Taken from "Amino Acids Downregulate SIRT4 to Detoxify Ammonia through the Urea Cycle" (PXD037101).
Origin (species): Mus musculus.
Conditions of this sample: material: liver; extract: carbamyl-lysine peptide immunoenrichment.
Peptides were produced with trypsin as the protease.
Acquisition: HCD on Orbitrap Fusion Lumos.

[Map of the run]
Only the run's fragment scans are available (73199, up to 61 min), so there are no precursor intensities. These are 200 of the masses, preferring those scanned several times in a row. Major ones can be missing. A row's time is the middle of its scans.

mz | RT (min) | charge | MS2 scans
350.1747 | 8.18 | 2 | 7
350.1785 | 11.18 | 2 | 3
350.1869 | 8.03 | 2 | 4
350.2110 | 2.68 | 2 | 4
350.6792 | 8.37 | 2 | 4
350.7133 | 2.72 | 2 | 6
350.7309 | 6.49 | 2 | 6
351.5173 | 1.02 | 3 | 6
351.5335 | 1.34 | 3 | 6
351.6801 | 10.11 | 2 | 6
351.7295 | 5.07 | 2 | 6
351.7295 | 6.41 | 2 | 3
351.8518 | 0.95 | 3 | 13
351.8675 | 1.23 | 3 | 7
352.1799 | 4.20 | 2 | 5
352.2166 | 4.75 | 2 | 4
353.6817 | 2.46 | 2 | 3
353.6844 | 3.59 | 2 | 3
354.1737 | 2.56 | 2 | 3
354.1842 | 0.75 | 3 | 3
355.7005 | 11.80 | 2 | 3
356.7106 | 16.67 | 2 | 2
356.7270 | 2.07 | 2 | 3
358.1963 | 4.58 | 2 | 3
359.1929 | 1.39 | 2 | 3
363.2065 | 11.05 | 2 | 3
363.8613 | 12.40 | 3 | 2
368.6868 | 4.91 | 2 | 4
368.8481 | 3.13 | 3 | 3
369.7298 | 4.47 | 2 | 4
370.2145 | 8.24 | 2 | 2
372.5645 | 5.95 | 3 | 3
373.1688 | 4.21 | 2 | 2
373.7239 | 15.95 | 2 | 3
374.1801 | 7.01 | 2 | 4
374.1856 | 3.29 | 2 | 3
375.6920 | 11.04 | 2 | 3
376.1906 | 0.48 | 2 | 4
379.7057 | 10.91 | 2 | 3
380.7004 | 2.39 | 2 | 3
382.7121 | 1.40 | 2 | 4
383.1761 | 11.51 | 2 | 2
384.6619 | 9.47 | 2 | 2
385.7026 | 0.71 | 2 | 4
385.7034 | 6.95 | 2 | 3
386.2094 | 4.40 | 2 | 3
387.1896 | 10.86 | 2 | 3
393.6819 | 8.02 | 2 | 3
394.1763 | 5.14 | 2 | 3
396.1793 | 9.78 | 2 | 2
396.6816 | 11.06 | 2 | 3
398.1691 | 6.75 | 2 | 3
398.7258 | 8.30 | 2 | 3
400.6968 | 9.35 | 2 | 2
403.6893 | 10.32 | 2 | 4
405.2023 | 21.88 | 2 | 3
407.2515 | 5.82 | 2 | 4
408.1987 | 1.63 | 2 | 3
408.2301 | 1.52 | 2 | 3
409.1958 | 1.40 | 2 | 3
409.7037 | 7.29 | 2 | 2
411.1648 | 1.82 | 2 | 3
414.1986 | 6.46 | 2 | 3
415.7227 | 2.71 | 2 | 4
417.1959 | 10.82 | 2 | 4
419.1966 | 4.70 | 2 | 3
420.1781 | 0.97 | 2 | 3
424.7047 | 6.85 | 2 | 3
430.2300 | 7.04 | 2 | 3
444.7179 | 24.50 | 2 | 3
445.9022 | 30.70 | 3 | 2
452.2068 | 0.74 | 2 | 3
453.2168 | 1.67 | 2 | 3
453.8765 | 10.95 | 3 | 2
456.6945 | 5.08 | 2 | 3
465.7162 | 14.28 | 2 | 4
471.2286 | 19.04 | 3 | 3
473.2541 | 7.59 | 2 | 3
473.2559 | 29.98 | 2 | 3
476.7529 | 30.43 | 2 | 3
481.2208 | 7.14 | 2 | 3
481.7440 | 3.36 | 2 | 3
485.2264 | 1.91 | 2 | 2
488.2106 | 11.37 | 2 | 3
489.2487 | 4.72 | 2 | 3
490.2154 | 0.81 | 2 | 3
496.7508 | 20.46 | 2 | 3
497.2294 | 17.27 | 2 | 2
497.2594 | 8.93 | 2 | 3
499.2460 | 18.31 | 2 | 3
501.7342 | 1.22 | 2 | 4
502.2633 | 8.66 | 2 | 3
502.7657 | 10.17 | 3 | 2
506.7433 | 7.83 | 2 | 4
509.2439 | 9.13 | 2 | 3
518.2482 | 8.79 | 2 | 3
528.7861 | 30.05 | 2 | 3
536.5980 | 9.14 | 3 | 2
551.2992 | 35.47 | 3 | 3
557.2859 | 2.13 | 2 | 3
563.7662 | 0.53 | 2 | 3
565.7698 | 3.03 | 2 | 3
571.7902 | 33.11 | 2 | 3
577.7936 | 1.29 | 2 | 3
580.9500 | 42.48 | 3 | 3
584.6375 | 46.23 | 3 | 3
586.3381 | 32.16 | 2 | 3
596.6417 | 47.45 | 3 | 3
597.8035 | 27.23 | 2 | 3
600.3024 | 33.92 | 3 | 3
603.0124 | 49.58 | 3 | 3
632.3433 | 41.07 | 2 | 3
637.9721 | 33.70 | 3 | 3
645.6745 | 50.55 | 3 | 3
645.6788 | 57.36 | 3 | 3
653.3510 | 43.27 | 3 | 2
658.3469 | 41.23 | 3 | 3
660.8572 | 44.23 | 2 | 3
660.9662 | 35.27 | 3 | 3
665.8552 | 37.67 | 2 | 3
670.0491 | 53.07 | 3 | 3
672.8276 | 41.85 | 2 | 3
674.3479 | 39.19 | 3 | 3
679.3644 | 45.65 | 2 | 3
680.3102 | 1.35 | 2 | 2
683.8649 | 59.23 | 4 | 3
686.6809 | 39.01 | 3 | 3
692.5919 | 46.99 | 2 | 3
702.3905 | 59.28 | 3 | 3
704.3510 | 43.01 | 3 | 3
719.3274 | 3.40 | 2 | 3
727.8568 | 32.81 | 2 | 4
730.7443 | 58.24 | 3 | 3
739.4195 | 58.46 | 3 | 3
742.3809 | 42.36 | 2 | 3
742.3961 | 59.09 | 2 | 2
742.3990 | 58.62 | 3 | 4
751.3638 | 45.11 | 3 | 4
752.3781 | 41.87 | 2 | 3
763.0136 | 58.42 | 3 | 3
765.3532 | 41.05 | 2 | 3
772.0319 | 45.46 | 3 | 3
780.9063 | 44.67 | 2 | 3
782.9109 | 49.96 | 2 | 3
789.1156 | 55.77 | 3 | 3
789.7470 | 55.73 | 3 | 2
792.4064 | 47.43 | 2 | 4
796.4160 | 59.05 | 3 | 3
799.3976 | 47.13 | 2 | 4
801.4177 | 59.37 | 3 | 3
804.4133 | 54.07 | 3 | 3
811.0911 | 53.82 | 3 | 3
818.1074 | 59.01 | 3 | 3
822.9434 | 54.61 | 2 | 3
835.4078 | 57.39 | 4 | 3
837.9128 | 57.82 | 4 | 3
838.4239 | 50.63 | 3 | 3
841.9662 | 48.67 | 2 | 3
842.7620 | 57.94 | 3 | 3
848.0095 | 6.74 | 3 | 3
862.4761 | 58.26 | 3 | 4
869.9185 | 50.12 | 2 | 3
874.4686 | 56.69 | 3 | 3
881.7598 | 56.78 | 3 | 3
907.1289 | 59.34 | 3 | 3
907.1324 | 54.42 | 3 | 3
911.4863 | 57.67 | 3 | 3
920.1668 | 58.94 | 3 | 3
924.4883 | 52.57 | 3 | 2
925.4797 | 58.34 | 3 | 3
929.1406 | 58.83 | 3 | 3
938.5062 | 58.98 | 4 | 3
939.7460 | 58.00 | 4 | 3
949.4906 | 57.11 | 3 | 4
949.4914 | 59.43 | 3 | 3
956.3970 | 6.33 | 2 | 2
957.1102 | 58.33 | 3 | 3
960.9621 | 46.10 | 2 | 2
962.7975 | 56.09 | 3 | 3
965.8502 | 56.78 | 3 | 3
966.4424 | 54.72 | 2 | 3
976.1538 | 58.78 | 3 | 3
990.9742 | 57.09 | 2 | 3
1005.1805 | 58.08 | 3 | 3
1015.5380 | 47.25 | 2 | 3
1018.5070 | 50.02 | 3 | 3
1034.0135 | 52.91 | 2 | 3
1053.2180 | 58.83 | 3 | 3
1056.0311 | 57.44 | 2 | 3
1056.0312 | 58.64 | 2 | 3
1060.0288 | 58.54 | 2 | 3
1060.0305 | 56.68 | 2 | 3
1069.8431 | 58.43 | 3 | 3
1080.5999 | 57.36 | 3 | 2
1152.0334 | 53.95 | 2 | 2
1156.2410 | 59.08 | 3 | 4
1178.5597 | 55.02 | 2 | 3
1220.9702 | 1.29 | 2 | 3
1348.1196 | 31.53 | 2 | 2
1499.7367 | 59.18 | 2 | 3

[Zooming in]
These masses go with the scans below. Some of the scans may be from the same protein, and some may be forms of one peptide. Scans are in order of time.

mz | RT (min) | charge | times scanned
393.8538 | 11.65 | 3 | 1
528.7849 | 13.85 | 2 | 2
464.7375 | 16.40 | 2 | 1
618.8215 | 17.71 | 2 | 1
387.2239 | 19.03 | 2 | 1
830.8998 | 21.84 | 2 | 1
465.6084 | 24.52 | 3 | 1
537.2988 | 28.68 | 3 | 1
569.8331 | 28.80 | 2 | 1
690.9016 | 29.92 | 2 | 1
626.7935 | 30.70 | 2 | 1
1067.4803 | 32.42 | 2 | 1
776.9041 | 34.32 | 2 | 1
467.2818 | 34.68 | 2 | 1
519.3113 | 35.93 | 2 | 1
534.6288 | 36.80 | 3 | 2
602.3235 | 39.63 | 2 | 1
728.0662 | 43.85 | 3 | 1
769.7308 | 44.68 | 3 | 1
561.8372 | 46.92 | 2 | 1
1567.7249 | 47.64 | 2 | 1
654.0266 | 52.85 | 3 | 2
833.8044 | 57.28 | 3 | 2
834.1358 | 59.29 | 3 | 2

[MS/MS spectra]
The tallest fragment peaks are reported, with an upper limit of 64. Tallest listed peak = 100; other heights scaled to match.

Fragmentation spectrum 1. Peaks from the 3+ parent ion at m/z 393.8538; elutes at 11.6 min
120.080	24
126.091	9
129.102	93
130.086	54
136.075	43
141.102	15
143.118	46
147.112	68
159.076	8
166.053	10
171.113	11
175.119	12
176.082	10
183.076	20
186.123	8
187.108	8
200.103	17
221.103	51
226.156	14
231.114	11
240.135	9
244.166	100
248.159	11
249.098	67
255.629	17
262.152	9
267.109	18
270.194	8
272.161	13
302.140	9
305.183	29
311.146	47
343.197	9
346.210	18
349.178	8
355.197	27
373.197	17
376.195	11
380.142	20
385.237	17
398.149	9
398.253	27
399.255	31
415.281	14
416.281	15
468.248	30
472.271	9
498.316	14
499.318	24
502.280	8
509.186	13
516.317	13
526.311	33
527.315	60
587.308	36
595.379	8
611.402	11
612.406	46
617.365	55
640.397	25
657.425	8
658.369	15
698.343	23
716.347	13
Peak annotations: 129.102 (y1-H2O), 130.086 (y1-NH3), 136.075 (imm. Y), 147.112 (y1), 248.159 (y2), 249.098 (b2-H2O), 267.109 (b2), 305.183 (y3), 380.142 (b3-H2O), 398.149 (b3), 468.248 (y4), 509.186 (b4-H2O)
Top hit: EHMEK(+57.02)YGTK
P(correct): 0.75
Could also be: none close

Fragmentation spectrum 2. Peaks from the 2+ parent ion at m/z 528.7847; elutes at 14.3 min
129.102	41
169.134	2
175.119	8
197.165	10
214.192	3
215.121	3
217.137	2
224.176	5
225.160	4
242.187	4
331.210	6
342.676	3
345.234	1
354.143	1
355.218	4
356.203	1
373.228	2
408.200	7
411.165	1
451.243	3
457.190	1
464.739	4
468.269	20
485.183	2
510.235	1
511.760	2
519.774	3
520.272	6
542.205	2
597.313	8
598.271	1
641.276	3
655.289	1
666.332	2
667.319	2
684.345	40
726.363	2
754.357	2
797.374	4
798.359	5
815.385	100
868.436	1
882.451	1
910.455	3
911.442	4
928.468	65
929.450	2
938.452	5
Peak annotations: 175.119 (y1), 214.192 (a2), 224.176 (b2-H2O), 225.160 (b2-NH3), 242.187 (b2), 331.210 (y3), 342.676 (y6 2+), 345.234 (a3), 354.143 (int SEH), 355.218 (b3-H2O), 356.203 (b3-NH3), 373.228 (b3), 408.200 (y7 2+), 411.165 (int SEHG), 451.243 (y4-NH3), 464.739 (y8 2+), 468.269 (y4), 485.183 (int MSEH), 520.272 (parent-NH3 2+), 597.313 (y5), 666.332 (y6-H2O), 667.319 (y6-NH3), 684.345 (y6), 726.363 (b6), 797.374 (y7-H2O), 798.359 (y7-NH3), 815.385 (y7), 882.451 (b8), 910.455 (y8-H2O), 911.442 (y8-NH3), 928.468 (y8)
Top hit: KLMSEHGVR
P(correct): 0.99
Could also be: none close

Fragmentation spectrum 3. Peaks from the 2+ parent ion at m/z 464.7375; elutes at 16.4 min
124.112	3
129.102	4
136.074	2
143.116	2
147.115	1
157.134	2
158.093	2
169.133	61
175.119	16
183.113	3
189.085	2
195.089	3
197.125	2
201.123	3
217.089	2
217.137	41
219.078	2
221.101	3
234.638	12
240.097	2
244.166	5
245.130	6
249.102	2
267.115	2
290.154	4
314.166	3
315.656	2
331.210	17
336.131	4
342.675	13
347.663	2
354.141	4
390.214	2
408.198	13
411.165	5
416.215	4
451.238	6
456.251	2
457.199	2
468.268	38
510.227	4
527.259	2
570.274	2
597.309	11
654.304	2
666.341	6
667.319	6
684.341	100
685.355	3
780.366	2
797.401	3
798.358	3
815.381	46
Compared with scan 2, the neutral mass is about 128.09 Da lighter. Recurring here: that scan's y1, y3, y4, y5, y6, y6 2+, y7 and y7 2+. Moved by the same mass: scan 2's b3 to 245.130 (b2 here).
Peak annotations: 158.093 (y1-NH3), 175.119 (y1), 195.089 (int HG), 217.137 (a2), 219.078 (int MS), 234.638 (y4 2+), 245.130 (b2), 290.154 (y5-H2O 2+), 331.210 (y3), 336.131 (int SEH-H2O), 342.675 (y6 2+), 354.141 (int SEH), 408.198 (y7 2+), 411.165 (int SEHG), 451.238 (y4-NH3), 468.268 (y4), 597.309 (y5), 666.341 (y6-H2O), 667.319 (y6-NH3), 684.341 (y6), 798.358 (y7-NH3), 815.381 (y7)
Top hit: LMSEHGVR
P(correct): 0.99
Could also be: none close

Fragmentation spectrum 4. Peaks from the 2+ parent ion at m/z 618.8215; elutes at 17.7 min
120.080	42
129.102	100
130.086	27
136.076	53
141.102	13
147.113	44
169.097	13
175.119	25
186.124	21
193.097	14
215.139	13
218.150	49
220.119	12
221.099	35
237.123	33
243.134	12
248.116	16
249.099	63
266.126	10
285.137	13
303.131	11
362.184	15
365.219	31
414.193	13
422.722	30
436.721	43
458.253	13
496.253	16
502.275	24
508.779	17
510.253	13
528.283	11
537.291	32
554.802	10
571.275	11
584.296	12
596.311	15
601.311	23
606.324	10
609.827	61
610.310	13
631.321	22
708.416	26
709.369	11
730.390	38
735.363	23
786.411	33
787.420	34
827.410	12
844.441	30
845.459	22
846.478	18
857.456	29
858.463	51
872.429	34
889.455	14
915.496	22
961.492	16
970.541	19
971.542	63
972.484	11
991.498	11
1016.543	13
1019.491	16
Peak annotations: 120.080 (imm. F), 129.102 (y1-H2O), 130.086 (y1-NH3), 136.076 (imm. Y), 147.113 (y1), 193.097 (a2), 218.150 (y2), 285.137 (int HF), 365.219 (y3), 436.721 (b7 2+), 458.253 (y7 2+), 502.275 (y4), 508.779 (y8 2+), 510.253 (b8 2+), 528.283 (y9-H2O 2+), 537.291 (y9 2+), 606.324 (b5), 609.827 (parent-H2O 2+), 610.310 (parent-NH3 2+), 631.321 (y5), 730.390 (y6), 735.363 (b6), 872.429 (b7), 915.496 (y7), 991.498 (a8), 1016.543 (y8), 1019.491 (b8)
Top hit: YGTK(+57.02)VEHFAK
P(correct): 0.75
Could also be: none close

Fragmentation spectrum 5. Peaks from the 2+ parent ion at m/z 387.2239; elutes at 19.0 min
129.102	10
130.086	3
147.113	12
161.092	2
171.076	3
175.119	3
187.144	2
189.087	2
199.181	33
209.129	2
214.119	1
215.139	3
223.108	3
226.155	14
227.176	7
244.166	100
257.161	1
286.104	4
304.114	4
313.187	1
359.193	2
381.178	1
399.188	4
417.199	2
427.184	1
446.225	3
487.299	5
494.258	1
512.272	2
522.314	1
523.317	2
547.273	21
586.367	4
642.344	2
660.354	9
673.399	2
Peak annotations: 129.102 (y1-H2O), 130.086 (y1-NH3), 147.113 (y1), 161.092 (int TS-CO), 171.076 (int TS-H2O), 187.144 (int LT-CO), 189.087 (int TS), 199.181 (a2), 215.139 (int LT), 226.155 (y2-H2O), 227.176 (b2), 244.166 (y2), 286.104 (int TSD-H2O), 304.114 (int TSD), 359.193 (y3), 417.199 (int LTSD), 446.225 (y4), 512.272 (b5-H2O), 547.273 (y5), 642.344 (y6-H2O), 660.354 (y6)
Top hit: LLTSDPK
P(correct): 0.99
Could also be: none close

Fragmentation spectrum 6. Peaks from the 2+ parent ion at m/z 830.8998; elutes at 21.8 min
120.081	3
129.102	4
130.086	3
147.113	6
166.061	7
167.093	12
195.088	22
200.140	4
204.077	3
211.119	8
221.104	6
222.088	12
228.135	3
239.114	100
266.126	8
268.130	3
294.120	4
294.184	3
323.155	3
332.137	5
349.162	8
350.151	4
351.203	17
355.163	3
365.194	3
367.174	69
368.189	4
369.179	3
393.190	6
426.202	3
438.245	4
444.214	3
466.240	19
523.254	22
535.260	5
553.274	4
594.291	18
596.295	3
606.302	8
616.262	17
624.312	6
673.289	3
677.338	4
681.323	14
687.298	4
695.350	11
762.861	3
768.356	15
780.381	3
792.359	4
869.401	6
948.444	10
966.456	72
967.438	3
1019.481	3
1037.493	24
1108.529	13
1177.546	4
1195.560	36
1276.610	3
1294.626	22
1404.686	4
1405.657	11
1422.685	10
Peak annotations: 120.081 (imm. F), 129.102 (y1-H2O), 130.086 (y1-NH3), 147.113 (y1), 200.140 (int QV-CO), 211.119 (a2), 221.104 (b2-H2O), 228.135 (int QV), 239.114 (b2), 266.126 (int HQ), 294.184 (y2), 349.162 (b3-H2O), 350.151 (b3-NH3), 351.203 (y3), 365.194 (int HQV), 367.174 (b3), 426.202 (y9-H2O 2+), 438.245 (a4), 466.240 (b4), 523.254 (y5), 535.260 (b5-H2O), 553.274 (b5), 594.291 (y6), 606.302 (b6-H2O), 624.312 (b6), 677.338 (b7-H2O), 681.323 (y7), 695.350 (b7), 768.356 (y8), 780.381 (y16 2+), 869.401 (y9), 948.444 (y10-H2O), 966.456 (y10), 1019.481 (y11-H2O), 1037.493 (y11), 1108.529 (y12), 1195.560 (b13), 1276.610 (y14-H2O), 1294.626 (y14), 1404.686 (y15-H2O), 1405.657 (y15-NH3), 1422.685 (y15)
Top hit: THQVSAAPTSSAGDGFK
P(correct): 0.99
Could also be: none close

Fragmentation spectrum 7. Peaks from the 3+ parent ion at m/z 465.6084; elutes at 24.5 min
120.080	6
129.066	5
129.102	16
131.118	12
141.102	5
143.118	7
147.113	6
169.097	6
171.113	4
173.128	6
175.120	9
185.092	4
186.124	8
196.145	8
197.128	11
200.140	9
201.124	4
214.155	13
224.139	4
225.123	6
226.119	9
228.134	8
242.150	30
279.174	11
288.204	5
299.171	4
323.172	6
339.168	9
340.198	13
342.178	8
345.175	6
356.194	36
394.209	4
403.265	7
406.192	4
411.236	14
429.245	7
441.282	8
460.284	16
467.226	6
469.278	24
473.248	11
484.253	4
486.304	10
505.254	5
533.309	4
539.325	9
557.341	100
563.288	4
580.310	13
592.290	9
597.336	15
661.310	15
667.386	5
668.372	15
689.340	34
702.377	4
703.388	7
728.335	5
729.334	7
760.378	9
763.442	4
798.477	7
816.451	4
Peak annotations: 129.102 (y1-H2O), 147.113 (y1), 200.140 (y2-H2O), 201.124 (y2-NH3), 214.155 (a2), 224.139 (b2-H2O), 225.123 (b2-NH3), 226.119 (int QP), 228.134 (int NL), 242.150 (b2), 279.174 (y5 2+), 339.168 (b3-NH3), 340.198 (int PGK(+57.02)), 356.194 (b3), 403.265 (y3), 411.236 (int PGK(+57.02)A), 441.282 (a4), 460.284 (y4), 469.278 (b4), 484.253 (int QNLQ), 557.341 (y5), 580.310 (b5-NH3), 597.336 (b5), 668.372 (y6-NH3), 798.477 (y7)
Top hit: LQNLQLQPGK(+57.02)AK
P(correct): 0.75
Could also be: none close

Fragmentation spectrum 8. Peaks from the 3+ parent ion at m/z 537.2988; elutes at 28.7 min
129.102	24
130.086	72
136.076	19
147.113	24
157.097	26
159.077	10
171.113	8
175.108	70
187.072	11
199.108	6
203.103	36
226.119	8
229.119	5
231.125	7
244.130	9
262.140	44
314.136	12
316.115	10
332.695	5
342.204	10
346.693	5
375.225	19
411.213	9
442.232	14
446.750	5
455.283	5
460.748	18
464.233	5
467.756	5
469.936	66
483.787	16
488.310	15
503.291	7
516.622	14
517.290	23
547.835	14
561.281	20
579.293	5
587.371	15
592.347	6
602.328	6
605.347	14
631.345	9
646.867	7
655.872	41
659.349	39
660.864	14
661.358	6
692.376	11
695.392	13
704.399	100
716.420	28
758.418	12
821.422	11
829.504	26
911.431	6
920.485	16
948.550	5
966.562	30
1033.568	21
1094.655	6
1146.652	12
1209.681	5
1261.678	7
Peak annotations: 129.102 (y1-H2O), 130.086 (y1-NH3), 147.113 (y1), 171.113 (int TP-CO), 175.108 (a2), 199.108 (int TP), 203.103 (b2), 229.119 (int EV), 244.130 (y2-H2O), 262.140 (y2), 314.136 (int PTD), 342.204 (int IEV), 375.225 (y3), 442.232 (int PTDK), 469.936 (y12 3+), 483.787 (y8 2+), 488.310 (y4), 547.835 (y9 2+), 579.293 (int PTDKH), 587.371 (y5), 605.347 (y10 2+), 646.867 (y11-H2O 2+), 655.872 (y11 2+), 692.376 (int PTDKHI), 695.392 (y12-H2O 2+), 704.399 (y12 2+), 716.420 (y6), 829.504 (y7), 948.550 (y8-H2O), 966.562 (y8), 1094.655 (y9), 1209.681 (y10)
Top hit: TTPTDKHIEVLIDK
P(correct): 0.99
Could also be: none close

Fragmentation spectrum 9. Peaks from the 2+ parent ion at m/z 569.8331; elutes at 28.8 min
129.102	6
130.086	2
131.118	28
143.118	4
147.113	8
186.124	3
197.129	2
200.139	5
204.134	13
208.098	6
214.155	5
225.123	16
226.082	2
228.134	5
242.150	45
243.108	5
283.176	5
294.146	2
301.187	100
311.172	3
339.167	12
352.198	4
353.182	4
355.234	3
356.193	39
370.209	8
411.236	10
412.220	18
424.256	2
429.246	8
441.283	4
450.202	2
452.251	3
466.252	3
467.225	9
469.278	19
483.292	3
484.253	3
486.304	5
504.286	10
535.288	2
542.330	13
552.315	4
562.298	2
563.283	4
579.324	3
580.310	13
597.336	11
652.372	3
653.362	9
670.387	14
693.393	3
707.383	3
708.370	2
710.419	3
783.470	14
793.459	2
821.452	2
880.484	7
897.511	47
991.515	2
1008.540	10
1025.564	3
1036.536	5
Peak annotations: 129.102 (y1-H2O), 130.086 (y1-NH3), 147.113 (y1), 186.124 (y2-H2O), 200.139 (int NL-CO), 204.134 (y2), 214.155 (a2), 225.123 (b2-NH3), 228.134 (int NL), 242.150 (b2), 243.108 (int QN), 283.176 (y3-H2O), 301.187 (y3), 339.167 (b3-NH3), 355.234 (int LQL), 356.193 (b3), 370.209 (int QLQ), 411.236 (y4-H2O), 412.220 (y4-NH3), 429.246 (y4), 441.283 (a4), 452.251 (b4-NH3), 469.278 (b4), 483.292 (int LQLQ), 484.253 (int QNLQ), 542.330 (y5), 579.324 (b5-H2O), 580.310 (b5-NH3), 597.336 (b5), 653.362 (y6-NH3), 670.387 (y6), 693.393 (b6-NH3), 710.419 (b6), 783.470 (y7), 821.452 (b7-NH3), 880.484 (y8-NH3), 897.511 (y8), 1008.540 (y9-NH3), 1025.564 (y9)
Top hit: LQNLQLQPGK
P(correct): 0.99
Could also be: none close

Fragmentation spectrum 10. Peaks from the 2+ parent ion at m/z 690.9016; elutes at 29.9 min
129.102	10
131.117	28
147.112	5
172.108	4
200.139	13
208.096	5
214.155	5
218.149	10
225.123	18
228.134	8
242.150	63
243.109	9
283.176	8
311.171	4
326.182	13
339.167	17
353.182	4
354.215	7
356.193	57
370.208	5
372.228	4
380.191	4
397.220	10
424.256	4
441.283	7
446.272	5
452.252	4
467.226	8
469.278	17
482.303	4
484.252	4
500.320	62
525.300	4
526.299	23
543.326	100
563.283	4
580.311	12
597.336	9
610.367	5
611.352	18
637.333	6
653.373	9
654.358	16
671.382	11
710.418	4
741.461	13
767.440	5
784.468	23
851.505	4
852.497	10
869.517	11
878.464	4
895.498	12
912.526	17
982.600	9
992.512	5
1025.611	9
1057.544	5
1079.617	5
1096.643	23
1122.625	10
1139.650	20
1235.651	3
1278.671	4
Compared with scan 9, this peptide measures about 242.14 Da heavier. The peaks in common include scan 9's b2, b3, b4, b5, b6 and y1. Moved by the same mass: scan 9's y2 to 446.272 (y4 here), y3 to 543.326 (y5 here), y4 to 671.382 (y6 here), y5 to 784.468 (y7 here), y6 to 912.526 (y8 here).
Peak annotations: 129.102 (y1-H2O), 147.112 (y1), 200.139 (y2-H2O), 214.155 (a2), 218.149 (y2), 225.123 (b2-NH3), 228.134 (int NL), 242.150 (b2), 243.109 (int QN), 326.182 (int PGK(+43.01)), 339.167 (b3-NH3), 356.193 (b3), 370.208 (int QLQ), 372.228 (y3-NH3), 397.220 (int PGK(+43.01)A), 441.283 (a4), 446.272 (y4), 452.252 (b4-NH3), 469.278 (b4), 484.252 (int QNLQ), 526.299 (y5-NH3), 543.326 (y5), 580.311 (b5-NH3), 597.336 (b5), 654.358 (y6-NH3), 671.382 (y6), 710.418 (b6), 767.440 (y7-NH3), 784.468 (y7), 895.498 (y8-NH3), 912.526 (y8), 1025.611 (y9), 1122.625 (y10-NH3), 1139.650 (y10)
Top hit: LQNLQLQPGK(+43.01)AK
P(correct): 0.90
Could also be: none close

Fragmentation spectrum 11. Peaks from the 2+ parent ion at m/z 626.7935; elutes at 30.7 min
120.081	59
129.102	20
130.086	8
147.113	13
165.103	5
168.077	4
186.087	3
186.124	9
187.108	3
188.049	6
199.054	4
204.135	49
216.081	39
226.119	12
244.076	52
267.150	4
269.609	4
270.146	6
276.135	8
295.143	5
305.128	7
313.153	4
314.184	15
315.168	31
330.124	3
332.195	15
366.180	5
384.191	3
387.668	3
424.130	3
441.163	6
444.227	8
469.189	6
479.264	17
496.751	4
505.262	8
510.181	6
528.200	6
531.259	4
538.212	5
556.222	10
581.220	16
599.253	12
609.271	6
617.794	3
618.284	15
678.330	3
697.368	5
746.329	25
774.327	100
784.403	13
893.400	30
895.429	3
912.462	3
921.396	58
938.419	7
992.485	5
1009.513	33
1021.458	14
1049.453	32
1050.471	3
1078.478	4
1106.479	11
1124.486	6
Peak annotations: -
Top hit: no confident match

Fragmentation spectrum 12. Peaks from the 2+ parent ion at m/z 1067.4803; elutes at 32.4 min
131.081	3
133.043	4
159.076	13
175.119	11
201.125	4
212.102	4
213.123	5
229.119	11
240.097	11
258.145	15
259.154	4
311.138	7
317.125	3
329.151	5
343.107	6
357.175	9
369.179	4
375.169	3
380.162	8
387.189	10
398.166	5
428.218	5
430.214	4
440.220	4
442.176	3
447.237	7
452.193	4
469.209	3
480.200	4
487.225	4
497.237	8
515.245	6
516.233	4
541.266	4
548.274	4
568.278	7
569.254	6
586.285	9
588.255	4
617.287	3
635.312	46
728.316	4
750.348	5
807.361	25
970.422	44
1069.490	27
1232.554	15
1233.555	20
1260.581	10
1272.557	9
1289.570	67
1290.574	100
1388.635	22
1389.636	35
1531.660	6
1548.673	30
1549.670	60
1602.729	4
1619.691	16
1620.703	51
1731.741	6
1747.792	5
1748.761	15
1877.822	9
Peak annotations: 131.081 (a2), 133.043 (imm. C(cam)), 159.076 (b2), 175.119 (y1), 201.125 (int VE-CO), 229.119 (int VE), 258.145 (b3), 317.125 (int C(+57.02)VG), 357.175 (int VEQ), 369.179 (b4-H2O), 387.189 (b4), 447.237 (y4), 497.237 (b5-H2O), 515.245 (b5), 548.274 (y5), 568.278 (b6-H2O), 569.254 (b6-NH3), 586.285 (b6), 635.312 (y6), 728.316 (b7-H2O), 750.348 (y7), 807.361 (y8), 970.422 (y9), 1069.490 (y10), 1232.554 (y11), 1233.555 (y11 M+1), 1272.557 (y12-NH3), 1289.570 (y12), 1290.574 (y12 M+1), 1388.635 (y13), 1389.636 (y13 M+1), 1531.660 (y14-NH3), 1548.673 (y14), 1619.691 (y15), 1747.792 (y16)
Top hit: SAVEQAC(+57.02)VGYVYGDSTSGQR
P(correct): 0.99
Could also be: none close

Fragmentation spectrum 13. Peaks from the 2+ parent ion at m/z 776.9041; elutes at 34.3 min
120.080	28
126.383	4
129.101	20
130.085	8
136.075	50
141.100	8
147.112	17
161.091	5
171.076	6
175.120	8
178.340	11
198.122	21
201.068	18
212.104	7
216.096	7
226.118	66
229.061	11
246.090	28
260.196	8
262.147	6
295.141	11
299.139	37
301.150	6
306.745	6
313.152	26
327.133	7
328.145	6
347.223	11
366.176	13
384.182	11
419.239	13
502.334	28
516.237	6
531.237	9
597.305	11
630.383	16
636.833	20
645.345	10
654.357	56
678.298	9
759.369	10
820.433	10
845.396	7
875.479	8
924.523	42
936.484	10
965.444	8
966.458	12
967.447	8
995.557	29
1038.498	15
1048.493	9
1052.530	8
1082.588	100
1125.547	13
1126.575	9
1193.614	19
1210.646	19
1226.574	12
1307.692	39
Peak annotations: 120.080 (imm. F), 129.101 (y1-H2O), 130.085 (y1-NH3), 147.112 (y1), 198.122 (int PQ-CO), 216.096 (int QS), 226.118 (int PQ), 229.061 (b2-NH3), 246.090 (b2), 260.196 (y2), 295.141 (int FF), 366.176 (int AFF), 384.182 (int PQSA), 502.334 (y4), 597.305 (y10-NH3 2+), 630.383 (y5), 645.345 (y11-H2O 2+), 654.357 (y11 2+), 924.523 (y7), 995.557 (y8), 1082.588 (y9), 1193.614 (y10-NH3), 1210.646 (y10), 1307.692 (y11)
Top hit: MNPQSAFFQGK(+57.02)LK
P(correct): 0.75
Could also be: none close

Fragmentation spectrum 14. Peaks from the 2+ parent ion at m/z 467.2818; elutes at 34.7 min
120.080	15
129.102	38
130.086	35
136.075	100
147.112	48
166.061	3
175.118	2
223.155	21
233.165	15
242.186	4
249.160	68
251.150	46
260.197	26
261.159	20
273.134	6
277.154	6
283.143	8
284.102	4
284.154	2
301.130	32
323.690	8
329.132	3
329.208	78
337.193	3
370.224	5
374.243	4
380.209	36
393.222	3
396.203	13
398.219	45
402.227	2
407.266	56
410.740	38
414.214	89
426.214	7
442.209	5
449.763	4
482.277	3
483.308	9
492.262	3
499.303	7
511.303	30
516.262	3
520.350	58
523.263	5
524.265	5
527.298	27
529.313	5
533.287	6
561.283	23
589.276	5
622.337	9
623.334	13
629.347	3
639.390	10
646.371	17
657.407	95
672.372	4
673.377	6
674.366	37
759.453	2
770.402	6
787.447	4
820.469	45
Peak annotations: 120.080 (imm. F), 129.102 (y1-H2O), 130.086 (y1-NH3), 136.075 (imm. Y), 147.112 (y1), 223.155 (int HL-CO), 233.165 (int LF-CO), 242.186 (y2-H2O), 249.160 (a2), 251.150 (int HL), 260.197 (y2), 261.159 (int LF), 273.134 (int YH-CO), 277.154 (b2), 301.130 (int YH), 329.208 (y5 2+), 374.243 (int LFL), 396.203 (b3-H2O), 398.219 (int HLF), 402.227 (y6-NH3 2+), 407.266 (y3), 410.740 (y6 2+), 414.214 (b3), 499.303 (a4), 511.303 (int HLFL), 520.350 (y4), 527.298 (b4), 561.283 (int YHLF), 646.371 (a5), 657.407 (y5), 674.366 (b5), 759.453 (a6), 787.447 (b6), 820.469 (y6)
Top hit: LYHLFLK
P(correct): 0.99
Could also be: none close

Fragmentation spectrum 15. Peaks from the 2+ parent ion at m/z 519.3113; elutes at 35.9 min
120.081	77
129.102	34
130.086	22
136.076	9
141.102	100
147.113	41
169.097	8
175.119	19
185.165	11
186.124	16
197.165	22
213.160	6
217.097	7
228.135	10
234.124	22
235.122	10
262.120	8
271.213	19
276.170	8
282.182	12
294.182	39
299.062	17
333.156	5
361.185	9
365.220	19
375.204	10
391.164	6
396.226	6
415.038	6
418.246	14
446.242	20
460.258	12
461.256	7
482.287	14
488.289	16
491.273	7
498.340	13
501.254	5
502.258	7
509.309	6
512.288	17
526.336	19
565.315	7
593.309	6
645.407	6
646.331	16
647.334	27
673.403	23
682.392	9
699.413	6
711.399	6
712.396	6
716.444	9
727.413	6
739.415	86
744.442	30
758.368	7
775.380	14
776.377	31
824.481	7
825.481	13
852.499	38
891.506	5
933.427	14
Peak annotations: 120.081 (imm. F), 129.102 (y1-H2O), 130.086 (y1-NH3), 147.113 (y1), 228.135 (int IGG), 271.213 (a2), 276.170 (y2-H2O), 282.182 (b2-NH3), 294.182 (y2), 365.220 (y3), 375.204 (int GGIF), 396.226 (b4-NH3), 498.340 (a5), 509.309 (b5-NH3), 512.288 (y4), 526.336 (b5), 645.407 (a6), 673.403 (b6), 682.392 (y6), 716.444 (a7), 727.413 (b7-NH3), 739.415 (y7), 744.442 (b7), 852.499 (y8), 891.506 (b8)
Top hit: K(+57.02)IGGIFAFK
P(correct): 0.75
Could also be: (+57.02)-KIGGIFAFK (0.15)

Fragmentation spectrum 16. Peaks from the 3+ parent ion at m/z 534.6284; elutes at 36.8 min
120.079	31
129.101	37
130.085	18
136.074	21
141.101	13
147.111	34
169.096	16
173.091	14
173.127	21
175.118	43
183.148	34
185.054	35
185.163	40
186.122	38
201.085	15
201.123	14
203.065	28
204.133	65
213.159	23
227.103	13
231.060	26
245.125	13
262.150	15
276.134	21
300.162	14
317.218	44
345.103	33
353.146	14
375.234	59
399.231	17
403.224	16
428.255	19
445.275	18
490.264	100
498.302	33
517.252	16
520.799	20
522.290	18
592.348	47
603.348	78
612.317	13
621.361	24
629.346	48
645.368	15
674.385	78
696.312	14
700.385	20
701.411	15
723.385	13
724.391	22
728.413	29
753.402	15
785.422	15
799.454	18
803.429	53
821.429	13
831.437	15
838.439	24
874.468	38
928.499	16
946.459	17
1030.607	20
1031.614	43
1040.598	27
Peak annotations: 175.118 (y1), 186.122 (a2), 245.125 (y2-NH3), 262.150 (y2), 375.234 (y3), 399.231 (b3), 490.264 (y4), 498.302 (b4), 603.348 (y5), 612.317 (b5-NH3), 629.346 (b5), 674.385 (y6), 728.413 (b6), 785.422 (y7-H2O), 799.454 (b7), 803.429 (y7), 874.468 (y8), 928.499 (b8)
Top hit: VNK(+57.02)VMVAEALDISR
P(correct): 0.60
Could also be: (+57.02)-VNKVMVAEALDISR (0.25)

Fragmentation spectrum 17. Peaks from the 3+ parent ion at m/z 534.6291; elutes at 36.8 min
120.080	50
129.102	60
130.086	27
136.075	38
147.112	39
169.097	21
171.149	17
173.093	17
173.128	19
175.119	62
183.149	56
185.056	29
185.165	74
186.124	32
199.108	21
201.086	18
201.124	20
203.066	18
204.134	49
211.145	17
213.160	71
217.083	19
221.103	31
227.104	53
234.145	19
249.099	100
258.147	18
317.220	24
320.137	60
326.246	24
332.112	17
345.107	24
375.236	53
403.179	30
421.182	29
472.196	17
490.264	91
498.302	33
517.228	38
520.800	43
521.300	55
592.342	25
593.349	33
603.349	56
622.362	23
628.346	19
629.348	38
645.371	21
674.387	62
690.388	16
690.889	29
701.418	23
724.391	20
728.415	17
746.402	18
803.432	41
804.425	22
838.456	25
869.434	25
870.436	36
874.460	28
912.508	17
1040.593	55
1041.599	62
Peak annotations: 175.119 (y1), 186.124 (a2), 375.236 (y3), 490.264 (y4), 498.302 (b4), 603.349 (y5), 629.348 (b5), 674.387 (y6), 728.415 (b6), 803.432 (y7), 874.460 (y8)
Top hit: VNK(+57.02)VMVAEALDISR
P(correct): 0.60
Could also be: (+57.02)-VNKVMVAEALDISR (0.10)

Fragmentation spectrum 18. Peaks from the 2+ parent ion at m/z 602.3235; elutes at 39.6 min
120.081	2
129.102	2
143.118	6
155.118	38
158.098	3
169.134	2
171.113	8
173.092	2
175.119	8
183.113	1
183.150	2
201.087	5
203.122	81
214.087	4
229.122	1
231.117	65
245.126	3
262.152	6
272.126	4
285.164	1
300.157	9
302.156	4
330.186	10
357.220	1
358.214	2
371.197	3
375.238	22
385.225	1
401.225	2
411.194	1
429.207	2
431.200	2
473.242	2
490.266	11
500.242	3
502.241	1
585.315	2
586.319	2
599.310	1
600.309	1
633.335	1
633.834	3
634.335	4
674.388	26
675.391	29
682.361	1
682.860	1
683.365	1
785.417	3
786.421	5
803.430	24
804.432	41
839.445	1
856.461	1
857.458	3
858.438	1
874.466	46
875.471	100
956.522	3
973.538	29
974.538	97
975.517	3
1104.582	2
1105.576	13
Peak annotations: 143.118 (int VA-CO), 171.113 (int VA), 173.092 (int AE-CO), 175.119 (y1), 201.087 (int AE), 203.122 (a2), 231.117 (b2), 245.126 (y2-NH3), 262.152 (y2), 272.126 (int AEA), 300.157 (int VAE), 302.156 (int MVA), 330.186 (b3), 358.214 (y3-NH3), 371.197 (int VAEA), 375.238 (y3), 401.225 (b4), 431.200 (int MVAE), 473.242 (y4-NH3), 490.266 (y4), 586.319 (y5-NH3), 674.388 (y6), 785.417 (y7-H2O), 803.430 (y7), 856.461 (y8-H2O), 874.466 (y8), 973.538 (y9), 1104.582 (y10)
Top hit: VMVAEALDISR
P(correct): 0.99
Could also be: none close

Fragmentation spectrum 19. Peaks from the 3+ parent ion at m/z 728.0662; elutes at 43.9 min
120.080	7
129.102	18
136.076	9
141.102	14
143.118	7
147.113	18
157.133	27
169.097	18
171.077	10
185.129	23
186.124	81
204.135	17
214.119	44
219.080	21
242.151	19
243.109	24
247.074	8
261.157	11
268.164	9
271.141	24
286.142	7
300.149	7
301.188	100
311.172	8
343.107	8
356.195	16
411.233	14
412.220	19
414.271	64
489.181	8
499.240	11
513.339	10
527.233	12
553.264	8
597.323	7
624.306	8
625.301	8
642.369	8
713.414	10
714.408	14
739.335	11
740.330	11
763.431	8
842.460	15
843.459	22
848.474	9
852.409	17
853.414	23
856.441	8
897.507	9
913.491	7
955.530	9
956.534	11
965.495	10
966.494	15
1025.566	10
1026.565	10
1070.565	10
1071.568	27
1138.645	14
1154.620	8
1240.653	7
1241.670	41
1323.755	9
Relative to scan 9, the neutral mass is about 1043.53 Da heavier. Shared peaks include scan 9's y1, y2, y3, y8 and y9.
Peak annotations: 129.102 (y1-H2O), 147.113 (y1), 157.133 (a2), 185.129 (b2), 186.124 (y2-H2O), 204.135 (y2), 242.151 (b3), 243.109 (int AGN), 301.188 (y3), 356.195 (b4), 411.233 (y4-H2O), 412.220 (y4-NH3), 527.233 (b6-NH3), 763.431 (y13 2+), 848.474 (y15 2+), 897.507 (y8), 1025.566 (y9), 1026.565 (y9 M+1), 1138.645 (y10), 1323.755 (y11)
Top hit: IAGNMGLAMK(+57.02)LQNLQLQPGK
P(correct): 0.85
Could also be: none close

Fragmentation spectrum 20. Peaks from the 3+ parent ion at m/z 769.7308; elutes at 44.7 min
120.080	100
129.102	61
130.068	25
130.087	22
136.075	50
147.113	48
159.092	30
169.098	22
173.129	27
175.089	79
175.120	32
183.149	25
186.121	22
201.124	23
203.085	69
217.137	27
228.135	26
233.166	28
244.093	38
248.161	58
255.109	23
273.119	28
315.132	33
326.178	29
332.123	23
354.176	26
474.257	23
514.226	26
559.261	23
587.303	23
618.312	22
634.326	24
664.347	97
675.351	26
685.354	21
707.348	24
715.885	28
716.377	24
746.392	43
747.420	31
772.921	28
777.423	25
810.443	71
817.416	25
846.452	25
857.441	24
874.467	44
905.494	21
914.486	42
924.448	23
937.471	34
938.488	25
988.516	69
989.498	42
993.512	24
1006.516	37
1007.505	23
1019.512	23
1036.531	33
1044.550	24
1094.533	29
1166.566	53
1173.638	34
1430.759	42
Peak annotations: 120.080 (imm. F), 129.102 (y1-H2O), 130.087 (y1-NH3), 147.113 (y1), 175.089 (a2), 203.085 (b2), 248.161 (y2), 315.132 (int AEN), 332.123 (b3), 559.261 (b5), 587.303 (y5-NH3), 716.377 (y13 2+), 772.921 (y14 2+), 846.452 (y15 2+), 857.441 (y8-NH3), 874.467 (y8), 988.516 (y9), 1044.550 (y19-NH3 2+)
Top hit: MAENLGFLGSLK(+58.01)NQAADQITK
P(correct): 0.35
Could also be: none close

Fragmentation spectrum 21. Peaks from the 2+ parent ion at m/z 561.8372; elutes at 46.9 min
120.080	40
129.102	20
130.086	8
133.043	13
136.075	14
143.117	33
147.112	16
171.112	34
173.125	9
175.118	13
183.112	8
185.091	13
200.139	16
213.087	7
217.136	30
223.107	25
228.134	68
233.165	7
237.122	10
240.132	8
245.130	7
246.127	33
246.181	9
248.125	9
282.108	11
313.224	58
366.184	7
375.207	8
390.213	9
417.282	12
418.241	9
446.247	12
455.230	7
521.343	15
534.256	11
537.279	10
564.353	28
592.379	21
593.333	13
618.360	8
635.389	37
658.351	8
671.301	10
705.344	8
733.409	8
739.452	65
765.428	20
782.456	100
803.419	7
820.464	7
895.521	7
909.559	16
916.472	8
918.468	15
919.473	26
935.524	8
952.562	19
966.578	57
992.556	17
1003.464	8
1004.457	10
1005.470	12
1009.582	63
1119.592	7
Peak annotations: 120.080 (imm. F), 129.102 (y1-H2O), 130.086 (y1-NH3), 143.117 (a2), 147.112 (y1), 171.112 (b2), 200.139 (a3), 228.134 (b3), 246.181 (y2), 366.184 (int FAF), 390.213 (int AFK(+43.01)), 417.282 (y3), 537.279 (int FAFK(+43.01)), 564.353 (y4), 618.360 (y5-NH3), 635.389 (y5), 765.428 (y6-NH3), 782.456 (y6), 935.524 (y8-NH3), 952.562 (y8), 992.556 (y9-NH3), 1009.582 (y9)
Top hit: IGGIFAFK(+43.01)VK
P(correct): 0.90
Could also be: none close

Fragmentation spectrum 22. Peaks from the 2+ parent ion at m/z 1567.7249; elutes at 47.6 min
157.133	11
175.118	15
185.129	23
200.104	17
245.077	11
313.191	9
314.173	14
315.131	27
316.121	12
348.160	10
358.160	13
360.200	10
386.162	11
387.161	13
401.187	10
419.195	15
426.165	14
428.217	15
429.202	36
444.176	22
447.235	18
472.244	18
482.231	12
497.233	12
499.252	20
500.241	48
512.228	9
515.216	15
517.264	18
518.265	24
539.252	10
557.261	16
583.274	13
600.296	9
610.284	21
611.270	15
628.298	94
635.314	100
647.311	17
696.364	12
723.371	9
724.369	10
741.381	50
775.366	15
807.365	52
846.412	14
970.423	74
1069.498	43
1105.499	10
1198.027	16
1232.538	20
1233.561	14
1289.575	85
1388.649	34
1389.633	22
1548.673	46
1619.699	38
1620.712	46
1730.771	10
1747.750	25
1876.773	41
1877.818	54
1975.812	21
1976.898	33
Against scan 12, this peptide measures about 1000.49 Da heavier. Recurring here: scan 12's y8, y9, y10, y11, y12, y13, y14 and y15.
Peak annotations: 157.133 (a2), 175.118 (y1), 185.129 (b2), 200.104 (int AQ), 245.077 (int ED), 313.191 (int AQI), 314.173 (b3), 315.131 (int DAQ), 358.160 (int LED), 360.200 (y3), 419.195 (int PYSA), 428.217 (int DAQI), 429.202 (b4), 444.176 (int EDAQ), 447.235 (y4), 472.244 (a5), 482.231 (b5-H2O), 500.241 (b5), 518.265 (int PYSAV), 600.296 (a6), 610.284 (b6-H2O), 611.270 (b6-NH3), 628.298 (b6), 635.314 (y6), 723.371 (b7-H2O), 741.381 (b7), 807.365 (y8), 970.423 (y9), 1069.498 (y10), 1232.538 (y11), 1289.575 (y12), 1388.649 (y13), 1548.673 (y14), 1619.699 (y15), 1620.712 (y15 M+1), 1730.771 (y16-NH3), 1747.750 (y16)
Top hit: ALEDAQIPYSAVEQAC(+57.02)VGYVYGDSTSGQR
P(correct): 0.99
Could also be: none close

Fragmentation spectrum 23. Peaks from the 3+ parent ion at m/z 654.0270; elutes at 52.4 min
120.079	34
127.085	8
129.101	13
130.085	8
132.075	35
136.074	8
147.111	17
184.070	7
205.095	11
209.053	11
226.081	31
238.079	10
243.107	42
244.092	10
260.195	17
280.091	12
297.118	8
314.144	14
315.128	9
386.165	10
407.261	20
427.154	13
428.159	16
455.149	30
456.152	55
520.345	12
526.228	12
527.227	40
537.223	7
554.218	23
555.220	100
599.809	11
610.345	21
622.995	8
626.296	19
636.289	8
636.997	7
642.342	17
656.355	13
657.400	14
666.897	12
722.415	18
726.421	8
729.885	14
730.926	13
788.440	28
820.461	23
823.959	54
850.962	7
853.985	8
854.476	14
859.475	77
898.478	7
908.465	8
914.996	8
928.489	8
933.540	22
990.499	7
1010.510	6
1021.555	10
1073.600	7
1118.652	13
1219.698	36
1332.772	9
Relative to scan 14, this peptide measures about 1026.51 Da heavier. The peaks in common include scan 14's y1, y2, y3, y4, y5 and y6.
Peak annotations: 120.079 (imm. F), 129.101 (y1-H2O), 130.085 (y1-NH3), 136.074 (imm. Y), 147.111 (y1), 226.081 (b2-NH3), 243.107 (b2), 244.092 (int DQ), 260.195 (y2), 297.118 (b3-NH3), 314.144 (b3), 315.128 (int ADQ), 386.165 (int QAAD), 407.261 (y3), 520.345 (y4), 657.400 (y5), 666.897 (y10 2+), 722.415 (y11-NH3 2+), 730.926 (y11 2+), 788.440 (y12 2+), 820.461 (y6), 823.959 (y13 2+), 850.962 (y14-NH3 2+), 859.475 (y14 2+), 898.478 (b15-H2O 2+), 914.996 (y15-NH3 2+), 933.540 (y7), 1118.652 (y8), 1219.698 (y9)
Top hit: NQAADQITK(+57.02)LYHLFLK
P(correct): 0.90
Could also be: none close

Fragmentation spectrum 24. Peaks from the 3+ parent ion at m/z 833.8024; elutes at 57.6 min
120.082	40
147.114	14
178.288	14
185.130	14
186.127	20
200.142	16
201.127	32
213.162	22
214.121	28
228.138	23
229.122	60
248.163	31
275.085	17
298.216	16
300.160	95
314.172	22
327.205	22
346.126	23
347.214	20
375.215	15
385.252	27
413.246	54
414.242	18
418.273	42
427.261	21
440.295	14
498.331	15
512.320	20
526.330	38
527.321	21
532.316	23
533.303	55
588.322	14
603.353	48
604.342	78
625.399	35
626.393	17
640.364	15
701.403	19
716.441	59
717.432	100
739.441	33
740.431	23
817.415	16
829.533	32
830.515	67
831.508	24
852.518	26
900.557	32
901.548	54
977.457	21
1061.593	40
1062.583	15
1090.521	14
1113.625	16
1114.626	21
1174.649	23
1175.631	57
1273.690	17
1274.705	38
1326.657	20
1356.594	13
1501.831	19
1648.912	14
Peak annotations: 120.082 (imm. F), 147.114 (y1), 201.127 (a2), 228.138 (int GGI), 229.122 (b2), 248.163 (y2), 298.216 (int AIL), 300.160 (b3), 314.172 (int EAI), 327.205 (int LVN), 385.252 (a4), 413.246 (b4), 418.273 (y4), 427.261 (int EAIL), 440.295 (int ILVN), 498.331 (a5), 526.330 (b5), 532.316 (y5), 603.353 (y6), 625.399 (b6), 716.441 (y7), 739.441 (b7), 829.533 (y8), 852.518 (b8), 900.557 (y9), 1113.625 (b11), 1114.626 (b11 M+1), 1174.649 (y11), 1273.690 (y12)
Top hit: VEAILVNIFGGIVNC(+57.02)AIIANGITK
P(correct): 0.99
Could also be: none close

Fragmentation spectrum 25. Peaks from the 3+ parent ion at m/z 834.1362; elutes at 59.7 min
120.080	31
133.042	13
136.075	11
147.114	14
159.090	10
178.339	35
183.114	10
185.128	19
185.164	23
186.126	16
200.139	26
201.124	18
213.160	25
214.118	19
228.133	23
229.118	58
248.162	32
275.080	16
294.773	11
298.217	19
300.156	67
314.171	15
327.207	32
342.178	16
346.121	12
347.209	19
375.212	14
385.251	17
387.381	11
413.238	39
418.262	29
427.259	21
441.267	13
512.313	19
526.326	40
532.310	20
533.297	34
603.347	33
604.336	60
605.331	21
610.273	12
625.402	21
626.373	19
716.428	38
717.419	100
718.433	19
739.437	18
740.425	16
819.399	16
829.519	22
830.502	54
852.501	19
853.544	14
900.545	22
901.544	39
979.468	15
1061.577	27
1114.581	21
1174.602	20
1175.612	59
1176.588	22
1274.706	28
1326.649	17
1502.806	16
Against scan 24, the neutral mass is about 1.00 Da heavier. Recurring here: that scan's b2, b3, b4, b5, b6, b7, y1 and y2. Shifted by that mass: scan 24's y9 to 901.544.
Peak annotations: 120.080 (imm. F), 133.042 (imm. C(cam)), 147.114 (y1), 185.128 (int AI), 185.164 (int LV-CO), 186.126 (int VN-CO), 200.139 (int NI-CO), 201.124 (a2), 213.160 (int LV), 214.118 (int VN), 228.133 (int NI), 229.118 (b2), 248.162 (y2), 275.080 (int NC(+57.02)), 300.156 (b3), 314.171 (int EAI), 327.207 (int LVN), 346.121 (int NC(+57.02)A), 413.238 (b4), 418.262 (y4), 427.259 (int EAIL), 526.326 (b5), 533.297 (y5), 604.336 (y6), 625.402 (b6), 717.419 (y7), 739.437 (b7), 830.502 (y8), 901.544 (y9), 1061.577 (y10), 1175.612 (y11)
Top hit: VEAILVNIFGGIVNC(+57.02)AIIAN(+0.98)GITK
P(correct): 0.95
Could also be: none close

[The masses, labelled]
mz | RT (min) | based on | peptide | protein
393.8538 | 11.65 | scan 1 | EHMEK(+57.02)YGTK (uncertain) | Scp2, if the peptide is right
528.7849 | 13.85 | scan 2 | KLMSEHGVR | Suclg2
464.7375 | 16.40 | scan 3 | LMSEHGVR | Suclg2
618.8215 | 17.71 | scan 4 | YGTK(+57.02)VEHFAK (uncertain) | Scp2, if the peptide is right
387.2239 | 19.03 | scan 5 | LLTSDPK | Suclg2
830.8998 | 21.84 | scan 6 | THQVSAAPTSSAGDGFK | Scp2
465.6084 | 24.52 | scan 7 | LQNLQLQPGK(+57.02)AK (uncertain) | Scp2, if the peptide is right
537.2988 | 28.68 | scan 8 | TTPTDKHIEVLIDK | Scp2
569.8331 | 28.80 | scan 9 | LQNLQLQPGK | Scp2
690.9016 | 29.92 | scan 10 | LQNLQLQPGK(+43.01)AK | Scp2
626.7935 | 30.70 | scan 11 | unknown | -
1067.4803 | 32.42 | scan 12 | SAVEQAC(+57.02)VGYVYGDSTSGQR | Scp2
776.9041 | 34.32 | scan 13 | MNPQSAFFQGK(+57.02)LK (uncertain) | Scp2, if the peptide is right
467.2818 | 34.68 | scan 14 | LYHLFLK | Suclg2
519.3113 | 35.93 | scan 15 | K(+57.02)IGGIFAFK (site uncertain) | Scp2
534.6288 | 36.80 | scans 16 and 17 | VNK(+57.02)VMVAEALDISR (uncertain) | Suclg2, if the peptide is right
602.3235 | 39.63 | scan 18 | VMVAEALDISR | Suclg2
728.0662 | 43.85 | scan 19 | IAGNMGLAMK(+57.02)LQNLQLQPGK | Scp2
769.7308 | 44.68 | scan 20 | MAENLGFLGSLK(+58.01)NQAADQITK (only a guess) | Suclg2, if the peptide is right
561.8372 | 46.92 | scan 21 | IGGIFAFK(+43.01)VK | Scp2
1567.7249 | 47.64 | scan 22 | ALEDAQIPYSAVEQAC(+57.02)VGYVYGDSTSGQR | Scp2
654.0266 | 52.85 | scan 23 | NQAADQITK(+57.02)LYHLFLK | Suclg2
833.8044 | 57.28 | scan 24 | VEAILVNIFGGIVNC(+57.02)AIIANGITK | Suclg2
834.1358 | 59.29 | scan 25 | VEAILVNIFGGIVNC(+57.02)AIIAN(+0.98)GITK | Suclg2

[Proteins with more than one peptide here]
- Scans 2, 3, 5, 14, 16, 18, 23, 24 and 25: 8 peptides of Succinate--CoA ligase [GDP-forming] subunit beta, mitochondrial (Suclg2, Q9Z2I8). These scans cover residues 48-56, 138-151, 220-235 and 349-379 of its 433 residues. Scans 17 and 20 may belong here too.
- Scans 6, 8, 9, 10, 12, 15, 19, 21 and 22: 9 peptides of Sterol carrier protein 2 (Scp2, P32020). These scans cover residues 46-74, 137-150, 416-432, 454-464 and 525-546 of its 547 residues. Scans 1, 4, 7 and 13 may belong here too.